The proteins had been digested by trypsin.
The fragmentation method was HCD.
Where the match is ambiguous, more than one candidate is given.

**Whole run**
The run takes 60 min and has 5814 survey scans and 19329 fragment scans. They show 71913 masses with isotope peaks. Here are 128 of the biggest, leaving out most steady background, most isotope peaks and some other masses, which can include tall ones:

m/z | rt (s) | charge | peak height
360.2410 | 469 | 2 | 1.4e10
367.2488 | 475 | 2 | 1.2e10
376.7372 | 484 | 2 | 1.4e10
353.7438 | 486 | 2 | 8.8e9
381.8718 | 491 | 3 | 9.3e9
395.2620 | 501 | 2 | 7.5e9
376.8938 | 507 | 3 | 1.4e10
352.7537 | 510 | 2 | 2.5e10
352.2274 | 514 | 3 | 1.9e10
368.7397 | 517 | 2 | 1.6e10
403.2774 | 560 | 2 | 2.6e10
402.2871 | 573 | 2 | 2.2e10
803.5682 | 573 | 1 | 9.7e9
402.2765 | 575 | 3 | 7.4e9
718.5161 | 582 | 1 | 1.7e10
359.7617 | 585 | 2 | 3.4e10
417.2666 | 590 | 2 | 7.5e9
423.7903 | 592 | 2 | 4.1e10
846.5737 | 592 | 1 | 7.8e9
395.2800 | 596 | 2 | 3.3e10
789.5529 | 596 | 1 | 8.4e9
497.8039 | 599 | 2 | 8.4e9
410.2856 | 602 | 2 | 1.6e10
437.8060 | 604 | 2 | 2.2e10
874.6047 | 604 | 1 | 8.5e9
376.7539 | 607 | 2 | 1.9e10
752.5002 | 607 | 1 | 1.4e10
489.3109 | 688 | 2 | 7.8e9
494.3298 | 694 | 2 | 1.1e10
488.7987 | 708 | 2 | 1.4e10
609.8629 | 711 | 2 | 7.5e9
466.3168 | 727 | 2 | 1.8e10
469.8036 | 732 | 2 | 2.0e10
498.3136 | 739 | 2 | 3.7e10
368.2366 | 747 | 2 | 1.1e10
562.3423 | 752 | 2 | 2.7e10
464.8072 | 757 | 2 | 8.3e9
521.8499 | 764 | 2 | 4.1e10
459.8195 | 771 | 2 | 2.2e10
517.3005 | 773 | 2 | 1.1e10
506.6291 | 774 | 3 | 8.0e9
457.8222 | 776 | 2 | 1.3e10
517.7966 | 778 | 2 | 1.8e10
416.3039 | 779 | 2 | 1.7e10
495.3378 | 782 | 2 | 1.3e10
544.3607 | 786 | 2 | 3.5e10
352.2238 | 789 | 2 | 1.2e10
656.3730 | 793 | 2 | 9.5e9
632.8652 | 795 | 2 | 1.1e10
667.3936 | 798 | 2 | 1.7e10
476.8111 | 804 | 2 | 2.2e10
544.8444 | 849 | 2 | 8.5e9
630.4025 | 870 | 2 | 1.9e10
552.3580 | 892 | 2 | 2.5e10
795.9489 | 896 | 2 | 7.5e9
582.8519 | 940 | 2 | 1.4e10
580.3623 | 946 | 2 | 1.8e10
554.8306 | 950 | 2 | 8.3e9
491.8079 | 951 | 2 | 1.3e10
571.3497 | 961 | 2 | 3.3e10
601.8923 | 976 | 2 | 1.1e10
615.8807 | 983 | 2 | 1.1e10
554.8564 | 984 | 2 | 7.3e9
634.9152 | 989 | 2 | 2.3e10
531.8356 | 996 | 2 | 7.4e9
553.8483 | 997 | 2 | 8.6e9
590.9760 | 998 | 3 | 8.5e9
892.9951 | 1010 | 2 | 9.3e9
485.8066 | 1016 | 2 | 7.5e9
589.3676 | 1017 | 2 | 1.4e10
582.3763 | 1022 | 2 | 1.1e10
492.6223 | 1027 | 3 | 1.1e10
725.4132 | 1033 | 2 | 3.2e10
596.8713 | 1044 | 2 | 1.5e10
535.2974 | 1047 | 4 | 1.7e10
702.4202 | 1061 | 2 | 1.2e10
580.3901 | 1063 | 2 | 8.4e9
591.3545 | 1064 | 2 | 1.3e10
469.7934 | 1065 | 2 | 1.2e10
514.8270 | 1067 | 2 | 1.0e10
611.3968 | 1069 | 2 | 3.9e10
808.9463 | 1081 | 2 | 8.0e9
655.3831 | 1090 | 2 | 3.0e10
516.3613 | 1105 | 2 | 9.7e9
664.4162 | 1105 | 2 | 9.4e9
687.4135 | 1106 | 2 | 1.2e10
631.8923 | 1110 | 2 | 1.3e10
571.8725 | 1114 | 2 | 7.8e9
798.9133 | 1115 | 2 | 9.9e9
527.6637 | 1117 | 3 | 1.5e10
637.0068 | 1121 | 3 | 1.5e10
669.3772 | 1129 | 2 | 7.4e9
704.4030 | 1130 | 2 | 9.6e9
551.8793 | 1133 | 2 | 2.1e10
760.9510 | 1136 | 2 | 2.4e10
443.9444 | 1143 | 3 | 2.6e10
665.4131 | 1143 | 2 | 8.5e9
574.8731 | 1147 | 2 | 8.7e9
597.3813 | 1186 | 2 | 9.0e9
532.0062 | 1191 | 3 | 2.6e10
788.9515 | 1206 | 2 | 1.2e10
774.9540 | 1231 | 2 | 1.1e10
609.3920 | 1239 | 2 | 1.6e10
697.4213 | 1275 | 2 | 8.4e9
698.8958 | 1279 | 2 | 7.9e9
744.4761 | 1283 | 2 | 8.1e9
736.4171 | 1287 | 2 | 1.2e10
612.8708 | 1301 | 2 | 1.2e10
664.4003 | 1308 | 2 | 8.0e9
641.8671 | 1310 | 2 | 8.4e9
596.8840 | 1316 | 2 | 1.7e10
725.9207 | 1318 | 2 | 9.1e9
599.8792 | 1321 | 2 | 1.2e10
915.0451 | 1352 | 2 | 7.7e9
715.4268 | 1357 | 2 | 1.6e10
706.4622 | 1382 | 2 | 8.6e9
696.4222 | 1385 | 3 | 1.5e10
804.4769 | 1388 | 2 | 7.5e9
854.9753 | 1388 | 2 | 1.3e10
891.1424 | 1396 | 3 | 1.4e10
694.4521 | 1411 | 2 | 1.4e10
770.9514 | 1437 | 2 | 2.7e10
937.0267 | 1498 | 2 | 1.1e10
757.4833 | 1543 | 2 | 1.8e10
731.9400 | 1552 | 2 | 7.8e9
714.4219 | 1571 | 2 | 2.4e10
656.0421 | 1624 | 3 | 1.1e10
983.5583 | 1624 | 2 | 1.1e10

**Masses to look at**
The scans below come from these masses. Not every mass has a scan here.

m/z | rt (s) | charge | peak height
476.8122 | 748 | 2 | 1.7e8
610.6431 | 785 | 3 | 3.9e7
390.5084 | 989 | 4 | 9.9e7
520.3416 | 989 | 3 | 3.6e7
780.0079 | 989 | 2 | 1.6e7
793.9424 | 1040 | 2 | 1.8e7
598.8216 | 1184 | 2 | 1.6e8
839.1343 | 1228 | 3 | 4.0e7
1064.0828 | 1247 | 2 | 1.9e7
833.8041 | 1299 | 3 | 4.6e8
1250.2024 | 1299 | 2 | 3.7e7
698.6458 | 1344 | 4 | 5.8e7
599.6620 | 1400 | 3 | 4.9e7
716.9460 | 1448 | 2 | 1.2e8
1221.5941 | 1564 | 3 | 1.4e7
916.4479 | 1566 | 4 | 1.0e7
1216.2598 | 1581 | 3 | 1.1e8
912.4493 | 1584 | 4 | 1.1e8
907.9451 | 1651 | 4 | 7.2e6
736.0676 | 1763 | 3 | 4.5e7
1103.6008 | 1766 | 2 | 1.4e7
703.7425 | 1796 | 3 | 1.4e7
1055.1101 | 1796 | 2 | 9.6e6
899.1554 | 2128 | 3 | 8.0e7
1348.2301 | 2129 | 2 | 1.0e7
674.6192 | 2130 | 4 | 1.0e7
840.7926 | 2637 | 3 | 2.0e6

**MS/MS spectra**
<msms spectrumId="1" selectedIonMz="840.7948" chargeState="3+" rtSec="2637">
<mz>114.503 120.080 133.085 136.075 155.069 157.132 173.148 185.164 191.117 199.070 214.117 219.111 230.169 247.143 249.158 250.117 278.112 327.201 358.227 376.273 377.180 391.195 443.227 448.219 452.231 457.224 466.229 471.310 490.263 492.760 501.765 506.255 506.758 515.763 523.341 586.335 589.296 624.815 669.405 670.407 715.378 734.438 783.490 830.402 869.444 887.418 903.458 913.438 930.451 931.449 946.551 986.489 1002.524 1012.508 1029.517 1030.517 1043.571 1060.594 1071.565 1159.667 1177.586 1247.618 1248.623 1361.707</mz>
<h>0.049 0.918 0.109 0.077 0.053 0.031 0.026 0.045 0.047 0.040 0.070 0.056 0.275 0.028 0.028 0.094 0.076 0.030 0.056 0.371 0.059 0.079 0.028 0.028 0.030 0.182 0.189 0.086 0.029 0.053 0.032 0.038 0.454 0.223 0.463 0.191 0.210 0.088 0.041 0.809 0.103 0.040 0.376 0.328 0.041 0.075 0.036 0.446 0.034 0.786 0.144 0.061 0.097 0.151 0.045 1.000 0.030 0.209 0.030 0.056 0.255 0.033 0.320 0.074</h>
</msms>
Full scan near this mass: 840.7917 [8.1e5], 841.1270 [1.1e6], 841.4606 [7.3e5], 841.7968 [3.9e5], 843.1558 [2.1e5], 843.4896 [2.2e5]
Sequence: [TMT6plex]-QLDEDTVFALVNYIFFK[TMT6plex]
Reliability: firm
Runners-up: none
Fragment assignments: 120.080 = immonium F; 136.075 = immonium Y; 191.117 = internal-FA-CO; 214.117 = internal-VN; 219.111 = internal-FA; 230.169 = intact tag; 247.143 = internal-VF; 250.117 = internal-NY-CO; 278.112 = internal-NY; 327.201 = internal-LVN; 358.227 = b1; 376.273 = y1; 377.180 = internal-VNY; 391.195 = internal-NYI; 471.310 = b2; 490.263 = internal-LVNY; 523.341 = y2; 586.335 = b3; 670.407 = y3; 715.378 = b4; 783.490 = y4; 830.402 = b5; 903.458 = a6; 913.438 = b6-H2O; 931.449 = b6; 946.551 = y5; 1002.524 = a7; 1012.508 = b7-H2O; 1030.517 = b7; 1043.571 = y6-NH3; 1060.594 = y6; 1159.667 = y7; 1177.586 = b8; 1248.623 = b9; 1361.707 = b10

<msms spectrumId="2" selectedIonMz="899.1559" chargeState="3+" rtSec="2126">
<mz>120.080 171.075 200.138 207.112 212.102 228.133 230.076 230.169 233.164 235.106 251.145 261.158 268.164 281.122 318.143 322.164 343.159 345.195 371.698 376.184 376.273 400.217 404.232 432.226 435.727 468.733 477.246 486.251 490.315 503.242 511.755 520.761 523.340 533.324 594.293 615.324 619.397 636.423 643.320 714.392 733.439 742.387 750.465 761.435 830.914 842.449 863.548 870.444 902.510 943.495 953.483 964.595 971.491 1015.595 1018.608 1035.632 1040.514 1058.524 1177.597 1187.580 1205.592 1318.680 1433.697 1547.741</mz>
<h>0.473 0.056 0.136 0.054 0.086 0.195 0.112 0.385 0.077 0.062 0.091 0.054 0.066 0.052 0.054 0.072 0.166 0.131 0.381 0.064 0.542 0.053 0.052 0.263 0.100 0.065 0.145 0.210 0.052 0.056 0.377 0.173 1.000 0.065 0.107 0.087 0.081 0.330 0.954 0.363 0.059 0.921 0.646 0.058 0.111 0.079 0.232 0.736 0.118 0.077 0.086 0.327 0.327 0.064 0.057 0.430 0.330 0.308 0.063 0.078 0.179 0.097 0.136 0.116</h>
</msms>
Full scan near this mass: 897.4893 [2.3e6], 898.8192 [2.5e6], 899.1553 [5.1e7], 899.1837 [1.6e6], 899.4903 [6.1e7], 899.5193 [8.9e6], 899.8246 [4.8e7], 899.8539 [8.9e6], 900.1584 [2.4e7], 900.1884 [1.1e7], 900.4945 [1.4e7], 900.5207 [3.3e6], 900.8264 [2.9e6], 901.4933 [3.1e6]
Sequence: [TMT6plex]-DSPNVQTSFLDNIATLNIFK[TMT6plex]
Reliability: firm
Runners-up: none
Fragment assignments: 120.080 = immonium F; 200.138 = internal-VQ-CO; 207.112 = internal-SF-CO; 212.102 = internal-PN; 228.133 = internal-VQ; 230.076 = internal-DN; 230.169 = intact tag; 233.164 = internal-FL-CO; 235.106 = internal-SF; 261.158 = internal-FL; 343.159 = internal-LDN; 345.195 = b1; 376.184 = internal-FLD; 376.273 = y1; 400.217 = internal-NIAT; 404.232 = a2; 432.226 = b2; 523.340 = y2; 615.324 = a4; 619.397 = y3-NH3; 636.423 = y3; 643.320 = b4; 714.392 = a5; 733.439 = y4-NH3; 742.387 = b5; 750.465 = y4; 842.449 = a6; 863.548 = y5; 870.444 = b6; 943.495 = a7; 953.483 = b7-H2O; 964.595 = y6; 971.491 = b7; 1018.608 = y7-NH3; 1035.632 = y7; 1040.514 = b8-H2O; 1058.524 = b8; 1177.597 = a9; 1187.580 = b9-H2O; 1205.592 = b9; 1318.680 = b10; 1433.697 = b11; 1547.741 = b12

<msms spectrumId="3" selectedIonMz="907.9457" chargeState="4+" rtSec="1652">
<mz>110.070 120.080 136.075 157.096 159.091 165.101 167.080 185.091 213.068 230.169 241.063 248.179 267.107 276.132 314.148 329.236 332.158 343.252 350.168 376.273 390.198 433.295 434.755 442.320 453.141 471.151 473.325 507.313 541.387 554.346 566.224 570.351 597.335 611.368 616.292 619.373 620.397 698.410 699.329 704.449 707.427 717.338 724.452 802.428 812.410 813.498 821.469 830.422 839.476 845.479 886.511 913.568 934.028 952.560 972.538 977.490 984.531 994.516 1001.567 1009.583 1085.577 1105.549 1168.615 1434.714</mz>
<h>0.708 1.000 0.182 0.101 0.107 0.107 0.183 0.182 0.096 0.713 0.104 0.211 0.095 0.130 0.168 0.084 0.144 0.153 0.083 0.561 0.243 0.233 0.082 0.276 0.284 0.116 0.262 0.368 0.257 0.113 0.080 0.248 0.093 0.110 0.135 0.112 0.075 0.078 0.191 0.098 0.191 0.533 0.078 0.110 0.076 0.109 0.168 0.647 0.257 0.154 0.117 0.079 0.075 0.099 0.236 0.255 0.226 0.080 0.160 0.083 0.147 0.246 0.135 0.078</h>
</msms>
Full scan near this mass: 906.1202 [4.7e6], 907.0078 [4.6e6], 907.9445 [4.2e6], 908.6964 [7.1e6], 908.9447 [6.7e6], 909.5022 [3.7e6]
Sequence: [TMT6plex]-C[Carbamidomethyl]PETLFQPSFIGMESAGIHET[Dehydrated]TYNSIMK[TMT6plex]
Reliability: fair
Runners-up: [TMT6plex]-C[Carbamidomethyl]PETLFQPSFIGMESAGIHETT[Dehydrated]YNSIMK[TMT6plex] (speculative)
The site of the modification is ambiguous.
Fragment assignments for the leading candidate: 110.070 = immonium H; 120.080 = immonium F; 136.075 = immonium Y; 157.096 = internal-PS-CO; 167.080 = internal-PS-H2O; 185.091 = internal-PS; 230.169 = intact tag; 267.107 = internal-HE; 276.132 = internal-FQ; 314.148 = internal-PSF-H2O; 332.158 = internal-PSF; 376.273 = y1; 390.198 = b1; 507.313 = y2; 616.292 = b3; 620.397 = y3; 699.329 = b4-H2O; 707.427 = y4; 717.338 = b4; 802.428 = a5; 812.410 = b5-H2O; 821.469 = y5; 830.422 = b5; 977.490 = b6; 984.531 = y6; 1085.577 = y7; 1105.549 = b7; 1168.615 = y8; 1434.714 = y10

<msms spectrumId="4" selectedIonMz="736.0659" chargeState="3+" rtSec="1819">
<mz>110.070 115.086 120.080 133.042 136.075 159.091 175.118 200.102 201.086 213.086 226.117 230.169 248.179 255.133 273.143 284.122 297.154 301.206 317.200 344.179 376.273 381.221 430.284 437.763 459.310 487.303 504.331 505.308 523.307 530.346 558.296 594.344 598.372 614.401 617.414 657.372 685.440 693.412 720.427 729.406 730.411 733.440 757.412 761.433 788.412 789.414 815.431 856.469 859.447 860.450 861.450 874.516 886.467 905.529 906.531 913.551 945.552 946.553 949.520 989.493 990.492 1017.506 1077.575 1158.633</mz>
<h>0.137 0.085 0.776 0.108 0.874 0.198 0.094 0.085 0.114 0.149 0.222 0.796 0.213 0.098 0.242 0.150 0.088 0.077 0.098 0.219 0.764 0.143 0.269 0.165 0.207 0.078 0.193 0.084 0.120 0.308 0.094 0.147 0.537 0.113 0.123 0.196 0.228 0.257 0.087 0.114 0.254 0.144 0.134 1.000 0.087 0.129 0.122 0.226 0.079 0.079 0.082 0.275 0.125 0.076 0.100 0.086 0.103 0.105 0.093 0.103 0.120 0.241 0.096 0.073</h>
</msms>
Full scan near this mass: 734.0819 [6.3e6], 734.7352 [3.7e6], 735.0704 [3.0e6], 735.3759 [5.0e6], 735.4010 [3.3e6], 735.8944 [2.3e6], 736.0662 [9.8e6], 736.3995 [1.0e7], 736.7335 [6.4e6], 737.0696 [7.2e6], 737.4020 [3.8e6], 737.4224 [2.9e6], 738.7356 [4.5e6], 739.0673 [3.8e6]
Sequence: [TMT6plex]-QVAEMAEC[Carbamidomethyl]IGSALIQK[TMT6plex]
Reliability: good
Runners-up: none
Fragment assignments: 133.042 = immonium C(cam); 230.169 = intact tag; 376.273 = y1; 487.303 = y2-NH3; 504.331 = y2; 617.414 = y3; 657.372 = b4; 788.412 = b5; 859.447 = b6; 860.450 = b6 iso1; 861.450 = b6 iso2

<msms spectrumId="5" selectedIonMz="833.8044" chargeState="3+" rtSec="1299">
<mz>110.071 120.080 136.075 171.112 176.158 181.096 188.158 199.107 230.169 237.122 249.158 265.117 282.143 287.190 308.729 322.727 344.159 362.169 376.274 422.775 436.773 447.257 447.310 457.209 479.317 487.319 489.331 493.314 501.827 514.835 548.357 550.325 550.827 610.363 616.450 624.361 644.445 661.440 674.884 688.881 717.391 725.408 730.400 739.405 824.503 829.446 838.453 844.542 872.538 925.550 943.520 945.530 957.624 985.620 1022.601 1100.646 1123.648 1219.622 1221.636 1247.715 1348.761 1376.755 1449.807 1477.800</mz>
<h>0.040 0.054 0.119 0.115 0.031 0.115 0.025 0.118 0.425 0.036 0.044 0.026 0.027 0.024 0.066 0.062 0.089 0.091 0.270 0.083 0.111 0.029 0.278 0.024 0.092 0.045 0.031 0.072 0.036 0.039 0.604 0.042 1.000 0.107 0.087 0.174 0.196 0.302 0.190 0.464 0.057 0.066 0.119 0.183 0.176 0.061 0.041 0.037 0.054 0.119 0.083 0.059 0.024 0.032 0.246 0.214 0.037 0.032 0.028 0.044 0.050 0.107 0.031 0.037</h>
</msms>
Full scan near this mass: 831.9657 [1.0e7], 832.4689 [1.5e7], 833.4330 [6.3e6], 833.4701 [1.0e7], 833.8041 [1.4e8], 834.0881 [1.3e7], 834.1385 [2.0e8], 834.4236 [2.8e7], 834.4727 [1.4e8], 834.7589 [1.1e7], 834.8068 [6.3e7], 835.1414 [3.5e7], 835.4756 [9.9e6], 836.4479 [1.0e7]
Sequence: [TMT6plex]-GK[TMT6plex]PMLDFETPTYITAK[TMT6plex]
Reliability: firm
Runners-up: none
Fragment assignments: 120.080 = immonium F; 136.075 = immonium Y; 171.112 = internal-TP-CO; 181.096 = internal-TP-H2O; 199.107 = internal-TP; 230.169 = intact tag; 237.122 = internal-TY-CO; 265.117 = internal-TY; 287.190 = b1; 322.727 = b2²⁺; 344.159 = internal-PTY-H2O; 362.169 = internal-PTY; 376.274 = y1; 436.773 = b4²⁺; 447.310 = y2; 457.209 = internal-PMLD; 493.314 = b5²⁺; 548.357 = y3; 550.827 = b6²⁺; 616.450 = a2; 624.361 = b7²⁺; 644.445 = b2; 661.440 = y4; 688.881 = b8²⁺; 730.400 = b9-H2O²⁺; 739.405 = b9²⁺; 824.503 = y5; 829.446 = b11-H2O²⁺; 838.453 = b11²⁺; 844.542 = a4; 872.538 = b4; 925.550 = y6; 957.624 = a5; 985.620 = b5; 1022.601 = y7; 1100.646 = b6; 1123.648 = y8; 1247.715 = b7; 1348.761 = a8; 1376.755 = b8; 1449.807 = a9; 1477.800 = b9

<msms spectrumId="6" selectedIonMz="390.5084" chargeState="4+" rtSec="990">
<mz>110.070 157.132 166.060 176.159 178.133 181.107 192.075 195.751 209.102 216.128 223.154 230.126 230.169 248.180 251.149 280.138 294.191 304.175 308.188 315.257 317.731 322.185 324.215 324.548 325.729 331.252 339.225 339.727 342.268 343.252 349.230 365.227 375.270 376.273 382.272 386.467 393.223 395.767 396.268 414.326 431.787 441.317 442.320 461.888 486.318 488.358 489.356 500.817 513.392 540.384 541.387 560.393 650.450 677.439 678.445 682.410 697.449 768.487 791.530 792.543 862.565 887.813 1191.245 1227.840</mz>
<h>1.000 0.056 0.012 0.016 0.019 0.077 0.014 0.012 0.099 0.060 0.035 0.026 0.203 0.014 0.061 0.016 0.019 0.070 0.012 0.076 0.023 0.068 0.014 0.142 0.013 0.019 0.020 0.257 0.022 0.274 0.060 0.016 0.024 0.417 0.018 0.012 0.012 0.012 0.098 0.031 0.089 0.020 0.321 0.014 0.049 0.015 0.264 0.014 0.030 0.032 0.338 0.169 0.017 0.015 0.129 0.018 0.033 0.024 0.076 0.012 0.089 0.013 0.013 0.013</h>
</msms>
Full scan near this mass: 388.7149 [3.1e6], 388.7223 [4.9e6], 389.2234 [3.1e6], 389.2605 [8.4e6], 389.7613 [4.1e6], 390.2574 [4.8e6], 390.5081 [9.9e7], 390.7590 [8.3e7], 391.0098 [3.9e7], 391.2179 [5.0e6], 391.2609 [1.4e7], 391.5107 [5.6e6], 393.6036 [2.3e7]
Sequence: [TMT6plex]-IVVHLAHALK[TMT6plex]
Reliability: firm
Runners-up: none
Fragment assignments: 110.070 = immonium H; 181.107 = internal-AH-CO; 209.102 = internal-AH; 223.154 = internal-HL-CO; 230.169 = intact tag; 251.149 = internal-HL; 280.138 = internal-AHA; 315.257 = a1; 322.185 = internal-HLA; 339.727 = b4²⁺; 343.252 = b1; 349.230 = y4²⁺; 376.273 = y1; 393.223 = internal-LAHA; 396.268 = b5²⁺; 414.326 = a2; 431.787 = b6²⁺; 442.320 = b2; 489.356 = y2; 513.392 = a3; 541.387 = b3; 560.393 = y3; 650.450 = a4; 678.445 = b4; 697.449 = y4; 768.487 = y5; 791.530 = b5; 862.565 = b6

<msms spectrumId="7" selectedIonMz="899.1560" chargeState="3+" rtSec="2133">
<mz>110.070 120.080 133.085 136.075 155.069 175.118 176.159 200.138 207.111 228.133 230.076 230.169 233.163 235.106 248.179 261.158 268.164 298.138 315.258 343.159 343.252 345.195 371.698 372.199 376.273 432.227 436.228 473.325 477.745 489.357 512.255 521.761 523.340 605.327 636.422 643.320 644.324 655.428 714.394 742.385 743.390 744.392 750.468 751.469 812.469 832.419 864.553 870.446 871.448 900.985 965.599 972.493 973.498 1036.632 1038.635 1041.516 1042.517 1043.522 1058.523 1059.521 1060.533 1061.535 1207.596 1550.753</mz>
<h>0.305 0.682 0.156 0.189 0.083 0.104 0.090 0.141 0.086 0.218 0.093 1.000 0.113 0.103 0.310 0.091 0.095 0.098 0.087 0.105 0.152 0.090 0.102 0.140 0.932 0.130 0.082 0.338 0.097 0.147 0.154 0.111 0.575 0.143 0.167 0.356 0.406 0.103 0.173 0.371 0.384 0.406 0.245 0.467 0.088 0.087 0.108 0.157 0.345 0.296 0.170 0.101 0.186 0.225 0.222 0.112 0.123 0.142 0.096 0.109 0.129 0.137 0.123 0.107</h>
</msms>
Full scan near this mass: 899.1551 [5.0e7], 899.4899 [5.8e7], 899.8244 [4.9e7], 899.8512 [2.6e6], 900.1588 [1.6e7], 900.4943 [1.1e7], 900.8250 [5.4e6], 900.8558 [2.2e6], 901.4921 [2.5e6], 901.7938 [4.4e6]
The same precursor as scan 2 and at about the same time. Recurring here: that scan's b4, b5, b6, b8, y1, y2, y3 and y4.
Sequence: [TMT6plex]-DSPNVQTSFLDNIATLNIFK[TMT6plex]
Reliability: firm
Runners-up: none
Fragment assignments: 120.080 = immonium F; 230.169 = intact tag; 343.159 = internal-LDN; 345.195 = b1; 376.273 = y1; 432.227 = b2; 523.340 = y2; 636.422 = y3; 643.320 = b4; 714.394 = a5; 742.385 = b5; 750.468 = y4; 870.446 = b6; 1058.523 = b8; 1059.521 = b8 iso1; 1060.533 = b8 iso2; 1061.535 = b8 iso3

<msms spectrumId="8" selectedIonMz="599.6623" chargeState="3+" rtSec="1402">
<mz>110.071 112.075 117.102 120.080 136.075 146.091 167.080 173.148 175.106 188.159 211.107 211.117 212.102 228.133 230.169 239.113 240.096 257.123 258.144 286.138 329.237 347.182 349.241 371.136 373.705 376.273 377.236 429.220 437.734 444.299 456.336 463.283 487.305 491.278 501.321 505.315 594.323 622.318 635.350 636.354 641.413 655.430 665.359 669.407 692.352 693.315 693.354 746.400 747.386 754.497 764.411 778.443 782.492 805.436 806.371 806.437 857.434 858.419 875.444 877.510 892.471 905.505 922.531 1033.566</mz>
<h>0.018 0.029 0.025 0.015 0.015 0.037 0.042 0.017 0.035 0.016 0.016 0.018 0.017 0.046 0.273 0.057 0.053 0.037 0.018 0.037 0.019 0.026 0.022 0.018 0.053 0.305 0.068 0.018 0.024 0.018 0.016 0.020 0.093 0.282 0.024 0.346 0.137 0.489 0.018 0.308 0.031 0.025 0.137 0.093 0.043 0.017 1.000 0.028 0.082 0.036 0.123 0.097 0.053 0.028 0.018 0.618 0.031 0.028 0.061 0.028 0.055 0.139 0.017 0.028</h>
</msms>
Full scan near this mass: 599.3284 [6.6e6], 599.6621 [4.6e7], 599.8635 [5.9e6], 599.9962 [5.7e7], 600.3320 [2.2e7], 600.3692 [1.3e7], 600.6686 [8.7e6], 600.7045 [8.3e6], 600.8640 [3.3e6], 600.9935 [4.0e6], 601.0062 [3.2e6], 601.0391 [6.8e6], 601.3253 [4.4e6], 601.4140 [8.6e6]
Sequence: [TMT6plex]-FNMALVQQMEK[TMT6plex]
Reliability: firm
Runners-up: none
Fragment assignments: 120.080 = immonium F; 228.133 = internal-VQ; 230.169 = intact tag; 257.123 = internal-QQ; 349.241 = a1; 373.705 = y4-H2O²⁺; 376.273 = y1; 377.236 = b1; 437.734 = y5-H2O²⁺; 463.283 = a2; 487.305 = y2-H2O; 491.278 = b2; 505.315 = y2; 594.323 = a3; 622.318 = b3; 636.354 = y3; 665.359 = a4; 693.354 = b4; 746.400 = y4-H2O; 747.386 = y4-NH3; 764.411 = y4; 778.443 = a5; 806.437 = b5; 875.444 = y5-NH3; 877.510 = a6; 892.471 = y5; 905.505 = b6; 1033.566 = b7

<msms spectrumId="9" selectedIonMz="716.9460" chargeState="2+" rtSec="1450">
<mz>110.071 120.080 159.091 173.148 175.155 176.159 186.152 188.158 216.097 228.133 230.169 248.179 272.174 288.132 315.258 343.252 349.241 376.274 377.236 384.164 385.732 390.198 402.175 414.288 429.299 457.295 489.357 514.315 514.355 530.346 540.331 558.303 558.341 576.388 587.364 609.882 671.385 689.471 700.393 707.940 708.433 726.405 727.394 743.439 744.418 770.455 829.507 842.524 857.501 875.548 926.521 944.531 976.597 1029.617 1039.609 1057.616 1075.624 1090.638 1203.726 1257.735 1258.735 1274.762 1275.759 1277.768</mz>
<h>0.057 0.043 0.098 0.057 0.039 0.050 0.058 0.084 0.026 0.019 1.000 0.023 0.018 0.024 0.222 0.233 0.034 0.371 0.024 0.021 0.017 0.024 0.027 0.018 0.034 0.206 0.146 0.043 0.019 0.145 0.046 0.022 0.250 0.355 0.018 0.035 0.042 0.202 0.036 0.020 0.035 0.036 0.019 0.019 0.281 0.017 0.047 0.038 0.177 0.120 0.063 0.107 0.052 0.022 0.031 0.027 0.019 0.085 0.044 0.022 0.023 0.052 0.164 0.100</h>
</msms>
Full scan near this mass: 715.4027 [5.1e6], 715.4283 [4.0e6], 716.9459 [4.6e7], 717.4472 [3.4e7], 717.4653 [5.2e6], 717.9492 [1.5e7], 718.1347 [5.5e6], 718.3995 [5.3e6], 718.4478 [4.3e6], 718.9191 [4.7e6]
Sequence: [TMT6plex]-LNTWISLK[TMT6plex]
Reliability: firm
Runners-up: none
Fragment assignments: 159.091 = immonium W; 216.097 = internal-NT; 230.169 = intact tag; 288.132 = internal-TW; 315.258 = a1; 343.252 = b1; 376.274 = y1; 384.164 = internal-NTW-H2O; 402.175 = internal-NTW; 429.299 = a2; 457.295 = b2; 489.357 = y2; 530.346 = a3; 540.331 = b3-H2O; 558.341 = b3; 576.388 = y3; 689.471 = y4; 707.940 = precursor-H2O²⁺; 708.433 = precursor-NH3²⁺; 726.405 = b4-H2O; 727.394 = b4-NH3; 744.418 = b4; 829.507 = a5; 857.501 = b5; 875.548 = y5; 926.521 = b6-H2O; 944.531 = b6; 976.597 = y6; 1029.617 = a7; 1039.609 = b7-H2O; 1057.616 = b7; 1090.638 = y7

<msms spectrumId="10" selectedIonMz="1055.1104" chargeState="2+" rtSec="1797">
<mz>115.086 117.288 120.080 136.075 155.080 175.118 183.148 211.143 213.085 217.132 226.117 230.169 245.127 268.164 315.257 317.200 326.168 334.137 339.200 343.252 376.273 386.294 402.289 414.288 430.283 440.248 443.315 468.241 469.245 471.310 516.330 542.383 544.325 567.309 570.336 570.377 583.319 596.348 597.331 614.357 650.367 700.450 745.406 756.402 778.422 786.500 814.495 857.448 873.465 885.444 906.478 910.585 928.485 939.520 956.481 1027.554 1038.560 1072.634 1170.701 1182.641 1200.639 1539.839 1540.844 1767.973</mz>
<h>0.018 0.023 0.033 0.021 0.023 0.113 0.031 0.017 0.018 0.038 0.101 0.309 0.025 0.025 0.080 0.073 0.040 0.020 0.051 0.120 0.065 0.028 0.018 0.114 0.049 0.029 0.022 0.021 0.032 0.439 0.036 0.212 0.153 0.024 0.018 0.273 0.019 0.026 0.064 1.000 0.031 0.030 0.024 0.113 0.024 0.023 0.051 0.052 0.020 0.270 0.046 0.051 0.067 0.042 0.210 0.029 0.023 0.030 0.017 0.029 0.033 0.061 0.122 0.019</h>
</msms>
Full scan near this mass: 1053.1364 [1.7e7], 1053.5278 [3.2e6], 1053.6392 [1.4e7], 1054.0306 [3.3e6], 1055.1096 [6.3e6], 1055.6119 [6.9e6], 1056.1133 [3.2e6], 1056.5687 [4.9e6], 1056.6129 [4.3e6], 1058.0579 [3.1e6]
Sequence: [TMT6plex]-LAGVPFLGSVPLDPQLTR
Reliability: firm
Runners-up: none
Fragment assignments: 120.080 = immonium F; 175.118 = y1; 183.148 = internal-PL-CO; 211.143 = internal-PL; 213.085 = internal-DP; 217.132 = internal-PF-CO; 226.117 = internal-PQ; 230.169 = intact tag; 245.127 = internal-PF; 315.257 = a1; 326.168 = internal-PLD; 339.200 = internal-PQL; 343.252 = b1; 386.294 = a2; 414.288 = b2; 440.248 = internal-PQLT; 443.315 = a3; 471.310 = b3; 542.383 = a4; 570.377 = b4; 596.348 = y5-H2O; 597.331 = y5-NH3; 614.357 = y5; 786.500 = a6; 814.495 = b6; 939.520 = y8; 1170.701 = b10; 1182.641 = y11; 1539.839 = y14

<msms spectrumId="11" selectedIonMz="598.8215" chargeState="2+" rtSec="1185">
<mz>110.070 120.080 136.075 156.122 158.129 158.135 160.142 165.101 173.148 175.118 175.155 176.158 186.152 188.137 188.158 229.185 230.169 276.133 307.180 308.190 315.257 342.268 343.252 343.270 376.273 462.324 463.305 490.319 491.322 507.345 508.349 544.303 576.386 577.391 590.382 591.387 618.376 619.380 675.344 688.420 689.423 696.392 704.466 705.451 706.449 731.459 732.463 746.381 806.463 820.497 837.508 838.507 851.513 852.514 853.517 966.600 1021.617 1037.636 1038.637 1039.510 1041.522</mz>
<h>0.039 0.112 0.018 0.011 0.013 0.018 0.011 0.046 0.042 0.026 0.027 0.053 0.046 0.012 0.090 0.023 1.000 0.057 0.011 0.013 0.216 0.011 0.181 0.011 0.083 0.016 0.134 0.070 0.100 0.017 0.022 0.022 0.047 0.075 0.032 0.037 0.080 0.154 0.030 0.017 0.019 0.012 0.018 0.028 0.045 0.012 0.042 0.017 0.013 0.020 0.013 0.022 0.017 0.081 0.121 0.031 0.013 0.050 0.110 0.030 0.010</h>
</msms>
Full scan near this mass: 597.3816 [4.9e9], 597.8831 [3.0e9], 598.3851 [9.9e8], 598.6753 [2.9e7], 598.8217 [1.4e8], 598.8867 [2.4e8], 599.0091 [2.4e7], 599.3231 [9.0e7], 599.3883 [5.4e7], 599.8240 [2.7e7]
Sequence: [TMT6plex]-WQMALYR
Reliability: good
Runners-up: none
Fragment assignments: 136.075 = immonium Y; 175.118 = y1; 230.169 = intact tag; 544.303 = b2; 675.344 = b3; 746.381 = b4

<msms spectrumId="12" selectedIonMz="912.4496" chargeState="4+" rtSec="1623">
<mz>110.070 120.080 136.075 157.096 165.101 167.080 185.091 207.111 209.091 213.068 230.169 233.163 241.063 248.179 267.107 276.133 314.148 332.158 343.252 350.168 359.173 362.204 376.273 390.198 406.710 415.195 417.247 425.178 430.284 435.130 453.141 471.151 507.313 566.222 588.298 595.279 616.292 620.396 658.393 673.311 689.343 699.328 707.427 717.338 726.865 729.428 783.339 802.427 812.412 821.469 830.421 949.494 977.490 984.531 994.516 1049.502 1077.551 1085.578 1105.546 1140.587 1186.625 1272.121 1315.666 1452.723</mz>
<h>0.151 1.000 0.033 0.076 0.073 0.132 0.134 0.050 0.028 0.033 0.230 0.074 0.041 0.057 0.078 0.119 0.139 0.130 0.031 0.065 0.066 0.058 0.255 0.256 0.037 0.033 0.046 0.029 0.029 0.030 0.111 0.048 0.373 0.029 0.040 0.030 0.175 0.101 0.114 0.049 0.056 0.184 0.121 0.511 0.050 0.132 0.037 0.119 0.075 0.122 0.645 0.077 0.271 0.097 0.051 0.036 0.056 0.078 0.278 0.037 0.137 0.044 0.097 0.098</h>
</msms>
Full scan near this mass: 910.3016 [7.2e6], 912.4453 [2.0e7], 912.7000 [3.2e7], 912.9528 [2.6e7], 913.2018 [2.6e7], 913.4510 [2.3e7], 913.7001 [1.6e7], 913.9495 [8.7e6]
Sequence: [TMT6plex]-C[Carbamidomethyl]PETLFQPSFIGMESAGIHETTYNSIMK[TMT6plex]
Reliability: firm
Runners-up: none
Fragment assignments: 110.070 = immonium H; 120.080 = immonium F; 136.075 = immonium Y; 157.096 = internal-PS-CO; 167.080 = internal-PS-H2O; 185.091 = internal-PS; 230.169 = intact tag; 267.107 = internal-HE; 276.133 = internal-FQ; 314.148 = internal-PSF-H2O; 332.158 = internal-PSF; 362.204 = a1; 376.273 = y1; 390.198 = b1; 507.313 = y2; 588.298 = a3; 616.292 = b3; 620.396 = y3; 689.343 = a4; 699.328 = b4-H2O; 707.427 = y4; 717.338 = b4; 726.865 = y10²⁺; 802.427 = a5; 812.412 = b5-H2O; 821.469 = y5; 830.421 = b5; 949.494 = a6; 977.490 = b6; 984.531 = y6; 1049.502 = y17²⁺; 1077.551 = a7; 1085.578 = y7; 1105.546 = b7; 1186.625 = y8; 1315.666 = y9; 1452.723 = y10

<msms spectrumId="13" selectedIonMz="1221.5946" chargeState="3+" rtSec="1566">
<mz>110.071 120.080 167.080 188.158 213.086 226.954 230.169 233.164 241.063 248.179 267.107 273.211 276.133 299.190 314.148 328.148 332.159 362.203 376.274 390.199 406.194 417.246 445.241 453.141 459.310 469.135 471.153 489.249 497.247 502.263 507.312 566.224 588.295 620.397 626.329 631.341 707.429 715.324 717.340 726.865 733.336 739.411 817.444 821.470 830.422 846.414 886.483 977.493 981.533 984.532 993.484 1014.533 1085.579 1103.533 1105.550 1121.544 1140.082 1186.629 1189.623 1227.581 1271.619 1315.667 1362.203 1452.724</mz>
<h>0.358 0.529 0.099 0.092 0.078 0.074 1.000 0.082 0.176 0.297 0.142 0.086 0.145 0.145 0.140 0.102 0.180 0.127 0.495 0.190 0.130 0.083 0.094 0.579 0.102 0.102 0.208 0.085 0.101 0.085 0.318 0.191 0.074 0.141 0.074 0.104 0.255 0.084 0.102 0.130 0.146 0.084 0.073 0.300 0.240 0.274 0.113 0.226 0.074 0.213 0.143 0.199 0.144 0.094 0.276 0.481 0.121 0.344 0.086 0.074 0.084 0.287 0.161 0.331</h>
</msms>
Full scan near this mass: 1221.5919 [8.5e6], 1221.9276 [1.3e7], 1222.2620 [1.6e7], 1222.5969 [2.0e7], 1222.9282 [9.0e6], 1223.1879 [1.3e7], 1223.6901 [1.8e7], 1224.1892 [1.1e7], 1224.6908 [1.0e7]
Compared with scan 12, the neutral mass is about 15.99 Da heavier. The peaks in common include scan 12's y4, y5, y6, y7, y8, y9, y10 and y10²⁺.
Sequence: [TMT6plex]-C[Carbamidomethyl]PETLFQPSFIGM[Oxidation]ESAGIHETTYNSIMK[TMT6plex]
Reliability: good
Runners-up: [TMT6plex]-C[Carbamidomethyl]P[Oxidation]ETLFQPSFIGMESAGIHETTYNSIMK[TMT6plex] (speculative)
The site of the modification is ambiguous.
Fragment assignments for the leading candidate: 110.071 = immonium H; 120.080 = immonium F; 230.169 = intact tag; 267.107 = internal-HE; 276.133 = internal-FQ; 314.148 = internal-PSF-H2O; 328.148 = internal-PET; 332.159 = internal-PSF; 362.203 = a1; 376.274 = y1; 390.199 = b1; 445.241 = internal-PSFI; 502.263 = internal-PSFIG; 507.312 = y2; 588.295 = a3; 620.397 = y3; 707.429 = y4; 717.340 = b4; 726.865 = y10²⁺; 821.470 = y5; 830.422 = b5; 977.493 = b6; 984.532 = y6; 1085.579 = y7; 1105.550 = b7; 1186.629 = y8; 1271.619 = b9-H2O; 1315.667 = y9; 1452.724 = y10

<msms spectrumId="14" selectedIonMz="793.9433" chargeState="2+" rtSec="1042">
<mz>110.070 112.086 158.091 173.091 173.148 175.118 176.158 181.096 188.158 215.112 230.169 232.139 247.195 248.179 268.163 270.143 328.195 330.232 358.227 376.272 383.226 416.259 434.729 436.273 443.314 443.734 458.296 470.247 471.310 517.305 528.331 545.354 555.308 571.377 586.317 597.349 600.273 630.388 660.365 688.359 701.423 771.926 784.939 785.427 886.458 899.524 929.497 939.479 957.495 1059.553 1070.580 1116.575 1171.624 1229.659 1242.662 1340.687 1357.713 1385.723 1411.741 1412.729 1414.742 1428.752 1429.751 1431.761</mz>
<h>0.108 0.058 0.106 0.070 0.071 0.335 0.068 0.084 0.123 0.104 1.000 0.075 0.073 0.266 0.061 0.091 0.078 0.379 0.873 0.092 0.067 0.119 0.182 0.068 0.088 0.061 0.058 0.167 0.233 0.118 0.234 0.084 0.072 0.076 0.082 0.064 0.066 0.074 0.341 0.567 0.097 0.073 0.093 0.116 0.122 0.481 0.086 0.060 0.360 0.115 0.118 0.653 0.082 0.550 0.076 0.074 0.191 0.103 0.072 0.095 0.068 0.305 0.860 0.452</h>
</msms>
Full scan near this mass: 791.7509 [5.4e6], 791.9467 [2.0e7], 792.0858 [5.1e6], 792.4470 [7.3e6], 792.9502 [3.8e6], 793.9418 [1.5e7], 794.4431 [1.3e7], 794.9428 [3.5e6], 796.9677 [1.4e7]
Sequence: [TMT6plex]-QLGC[Carbamidomethyl]PTAITAIGR
Reliability: firm
Runners-up: none
Fragment assignments: 112.086 = immonium R-NH3; 158.091 = y1-NH3; 173.091 = internal-TA; 175.118 = y1; 215.112 = y2-NH3; 230.169 = intact tag; 232.139 = y2; 270.143 = internal-PTA; 328.195 = y3-NH3; 330.232 = a1; 358.227 = b1; 383.226 = internal-PTAI; 416.259 = y4; 443.314 = a2; 471.310 = b2; 517.305 = y5; 528.331 = b3; 555.308 = internal-PTAITA; 630.388 = y6; 660.365 = a4; 688.359 = b4; 701.423 = y7; 784.939 = precursor-H2O²⁺; 886.458 = b6; 899.524 = y9; 929.497 = a7; 939.479 = b7-H2O; 957.495 = b7; 1059.553 = y10; 1070.580 = b8; 1116.575 = y11; 1171.624 = b9; 1229.659 = y12; 1242.662 = b10

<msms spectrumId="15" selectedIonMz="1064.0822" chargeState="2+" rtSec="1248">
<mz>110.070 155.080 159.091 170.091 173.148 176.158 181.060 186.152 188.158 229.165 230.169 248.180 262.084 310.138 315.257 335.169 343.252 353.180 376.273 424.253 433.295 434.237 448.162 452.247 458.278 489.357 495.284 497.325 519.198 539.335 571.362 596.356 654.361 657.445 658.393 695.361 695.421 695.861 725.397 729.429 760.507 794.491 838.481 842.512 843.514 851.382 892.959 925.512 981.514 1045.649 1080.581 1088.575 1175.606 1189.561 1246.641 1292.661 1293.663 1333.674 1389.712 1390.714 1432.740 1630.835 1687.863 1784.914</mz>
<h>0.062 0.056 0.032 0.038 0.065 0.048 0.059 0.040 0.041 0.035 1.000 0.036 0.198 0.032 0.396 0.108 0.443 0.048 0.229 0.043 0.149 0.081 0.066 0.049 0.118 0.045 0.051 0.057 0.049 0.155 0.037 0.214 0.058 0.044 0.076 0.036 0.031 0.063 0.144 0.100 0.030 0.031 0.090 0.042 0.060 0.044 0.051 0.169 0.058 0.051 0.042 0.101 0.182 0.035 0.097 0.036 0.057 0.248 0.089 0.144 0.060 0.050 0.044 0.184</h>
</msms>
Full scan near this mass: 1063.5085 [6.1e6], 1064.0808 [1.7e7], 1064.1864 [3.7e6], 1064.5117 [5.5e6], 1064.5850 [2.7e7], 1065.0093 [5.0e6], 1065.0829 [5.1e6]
Sequence: [TMT6plex]-LPGPTVSASYSLEYGK[TMT6plex]
Reliability: firm
Runners-up: none
Fragment assignments: 155.080 = internal-PG; 230.169 = intact tag; 315.257 = a1; 343.252 = b1; 353.180 = internal-PGPT; 376.273 = y1; 433.295 = y2; 452.247 = internal-PGPTV; 497.325 = b3; 596.356 = y3; 695.421 = b5; 725.397 = y4; 794.491 = b6; 838.481 = y5; 892.959 = y15²⁺; 925.512 = y6; 1088.575 = y7; 1175.606 = y8; 1246.641 = y9; 1333.674 = y10; 1432.740 = y11; 1630.835 = y13; 1687.863 = y14; 1784.914 = y15

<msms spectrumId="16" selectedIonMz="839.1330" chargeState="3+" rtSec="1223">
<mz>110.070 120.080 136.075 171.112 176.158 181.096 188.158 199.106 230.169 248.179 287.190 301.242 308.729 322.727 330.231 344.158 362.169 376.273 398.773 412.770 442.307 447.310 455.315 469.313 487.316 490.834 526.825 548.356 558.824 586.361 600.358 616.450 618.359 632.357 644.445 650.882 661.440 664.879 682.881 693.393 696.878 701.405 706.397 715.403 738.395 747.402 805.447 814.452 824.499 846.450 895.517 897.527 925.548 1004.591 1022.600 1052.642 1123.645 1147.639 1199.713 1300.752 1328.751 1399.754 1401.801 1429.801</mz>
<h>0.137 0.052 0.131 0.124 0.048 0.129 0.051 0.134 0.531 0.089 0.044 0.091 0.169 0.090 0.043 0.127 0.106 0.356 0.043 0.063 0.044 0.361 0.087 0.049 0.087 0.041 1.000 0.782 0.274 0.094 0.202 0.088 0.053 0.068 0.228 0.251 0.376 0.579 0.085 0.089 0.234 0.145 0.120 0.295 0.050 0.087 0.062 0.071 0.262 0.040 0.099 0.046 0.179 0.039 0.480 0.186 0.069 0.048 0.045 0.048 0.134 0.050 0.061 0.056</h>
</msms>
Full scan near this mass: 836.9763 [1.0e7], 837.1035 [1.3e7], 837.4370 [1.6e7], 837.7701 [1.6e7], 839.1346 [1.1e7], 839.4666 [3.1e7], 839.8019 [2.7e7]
Compared with scan 5, this peptide measures about 15.99 Da heavier. Recurring here: that scan's y1, y2, y3, y4, y5, y6, y7 and y8. Moved by the same mass, divided by the ion's charge: scan 5's b6²⁺ to 558.824, b7²⁺ to 632.357, b8²⁺ to 696.878, b9²⁺ to 747.402, b11²⁺ to 846.450.
Sequence: [TMT6plex]-GK[TMT6plex]PM[Oxidation]LDFETPTYITAK[TMT6plex]
Reliability: firm
Runners-up: none
Fragment assignments: 120.080 = immonium F; 136.075 = immonium Y; 171.112 = internal-TP-CO; 181.096 = internal-TP-H2O; 199.106 = internal-TP; 230.169 = intact tag; 287.190 = b1; 322.727 = b2²⁺; 344.158 = internal-PTY-H2O; 362.169 = internal-PTY; 376.273 = y1; 447.310 = y2; 455.315 = internal-K[TMT6plex]P; 548.356 = y3; 558.824 = b6²⁺; 616.450 = a2; 632.357 = b7²⁺; 644.445 = b2; 661.440 = y4; 696.878 = b8²⁺; 738.395 = b9-H2O²⁺; 747.402 = b9²⁺; 824.499 = y5; 846.450 = b11²⁺; 925.548 = y6; 1004.591 = y7-H2O; 1022.600 = y7; 1052.642 = b6-CH4SO; 1123.645 = y8; 1199.713 = b7-CH4SO; 1328.751 = b8-CH4SO; 1399.754 = y10; 1429.801 = b9-CH4SO

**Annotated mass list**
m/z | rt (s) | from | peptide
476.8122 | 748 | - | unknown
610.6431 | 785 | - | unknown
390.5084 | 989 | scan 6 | [TMT6plex]-IVVHLAHALK[TMT6plex]
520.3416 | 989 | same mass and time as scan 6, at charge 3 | [TMT6plex]-IVVHLAHALK[TMT6plex]
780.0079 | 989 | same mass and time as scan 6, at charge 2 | [TMT6plex]-IVVHLAHALK[TMT6plex]
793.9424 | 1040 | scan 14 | [TMT6plex]-QLGC[Carbamidomethyl]PTAITAIGR
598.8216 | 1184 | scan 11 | [TMT6plex]-WQMALYR
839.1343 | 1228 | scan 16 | [TMT6plex]-GK[TMT6plex]PM[Oxidation]LDFETPTYITAK[TMT6plex]
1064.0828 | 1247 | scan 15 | [TMT6plex]-LPGPTVSASYSLEYGK[TMT6plex]
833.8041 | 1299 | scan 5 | [TMT6plex]-GK[TMT6plex]PMLDFETPTYITAK[TMT6plex]
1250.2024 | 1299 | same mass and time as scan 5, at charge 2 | [TMT6plex]-GK[TMT6plex]PMLDFETPTYITAK[TMT6plex]
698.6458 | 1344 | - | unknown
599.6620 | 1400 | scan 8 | [TMT6plex]-FNMALVQQMEK[TMT6plex]
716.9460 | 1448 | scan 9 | [TMT6plex]-LNTWISLK[TMT6plex]
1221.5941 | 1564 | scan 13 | [TMT6plex]-C[Carbamidomethyl]PETLFQPSFIGM[Oxidation]ESAGIHETTYNSIMK[TMT6plex] (site uncertain)
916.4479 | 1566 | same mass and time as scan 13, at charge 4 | [TMT6plex]-C[Carbamidomethyl]PETLFQPSFIGM[Oxidation]ESAGIHETTYNSIMK[TMT6plex] (site uncertain)
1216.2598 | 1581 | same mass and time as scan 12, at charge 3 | [TMT6plex]-C[Carbamidomethyl]PETLFQPSFIGMESAGIHETTYNSIMK[TMT6plex]
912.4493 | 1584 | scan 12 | [TMT6plex]-C[Carbamidomethyl]PETLFQPSFIGMESAGIHETTYNSIMK[TMT6plex]
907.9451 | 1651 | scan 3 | [TMT6plex]-C[Carbamidomethyl]PETLFQPSFIGMESAGIHET[Dehydrated]TYNSIMK[TMT6plex] (site uncertain)
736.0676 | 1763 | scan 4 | [TMT6plex]-QVAEMAEC[Carbamidomethyl]IGSALIQK[TMT6plex]
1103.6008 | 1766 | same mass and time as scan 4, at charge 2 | [TMT6plex]-QVAEMAEC[Carbamidomethyl]IGSALIQK[TMT6plex]
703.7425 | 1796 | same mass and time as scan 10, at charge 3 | [TMT6plex]-LAGVPFLGSVPLDPQLTR
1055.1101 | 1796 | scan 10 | [TMT6plex]-LAGVPFLGSVPLDPQLTR
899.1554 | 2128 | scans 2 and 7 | [TMT6plex]-DSPNVQTSFLDNIATLNIFK[TMT6plex]
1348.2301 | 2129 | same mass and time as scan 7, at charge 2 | [TMT6plex]-DSPNVQTSFLDNIATLNIFK[TMT6plex]
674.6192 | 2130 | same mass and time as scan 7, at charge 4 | [TMT6plex]-DSPNVQTSFLDNIATLNIFK[TMT6plex]
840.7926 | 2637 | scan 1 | [TMT6plex]-QLDEDTVFALVNYIFFK[TMT6plex]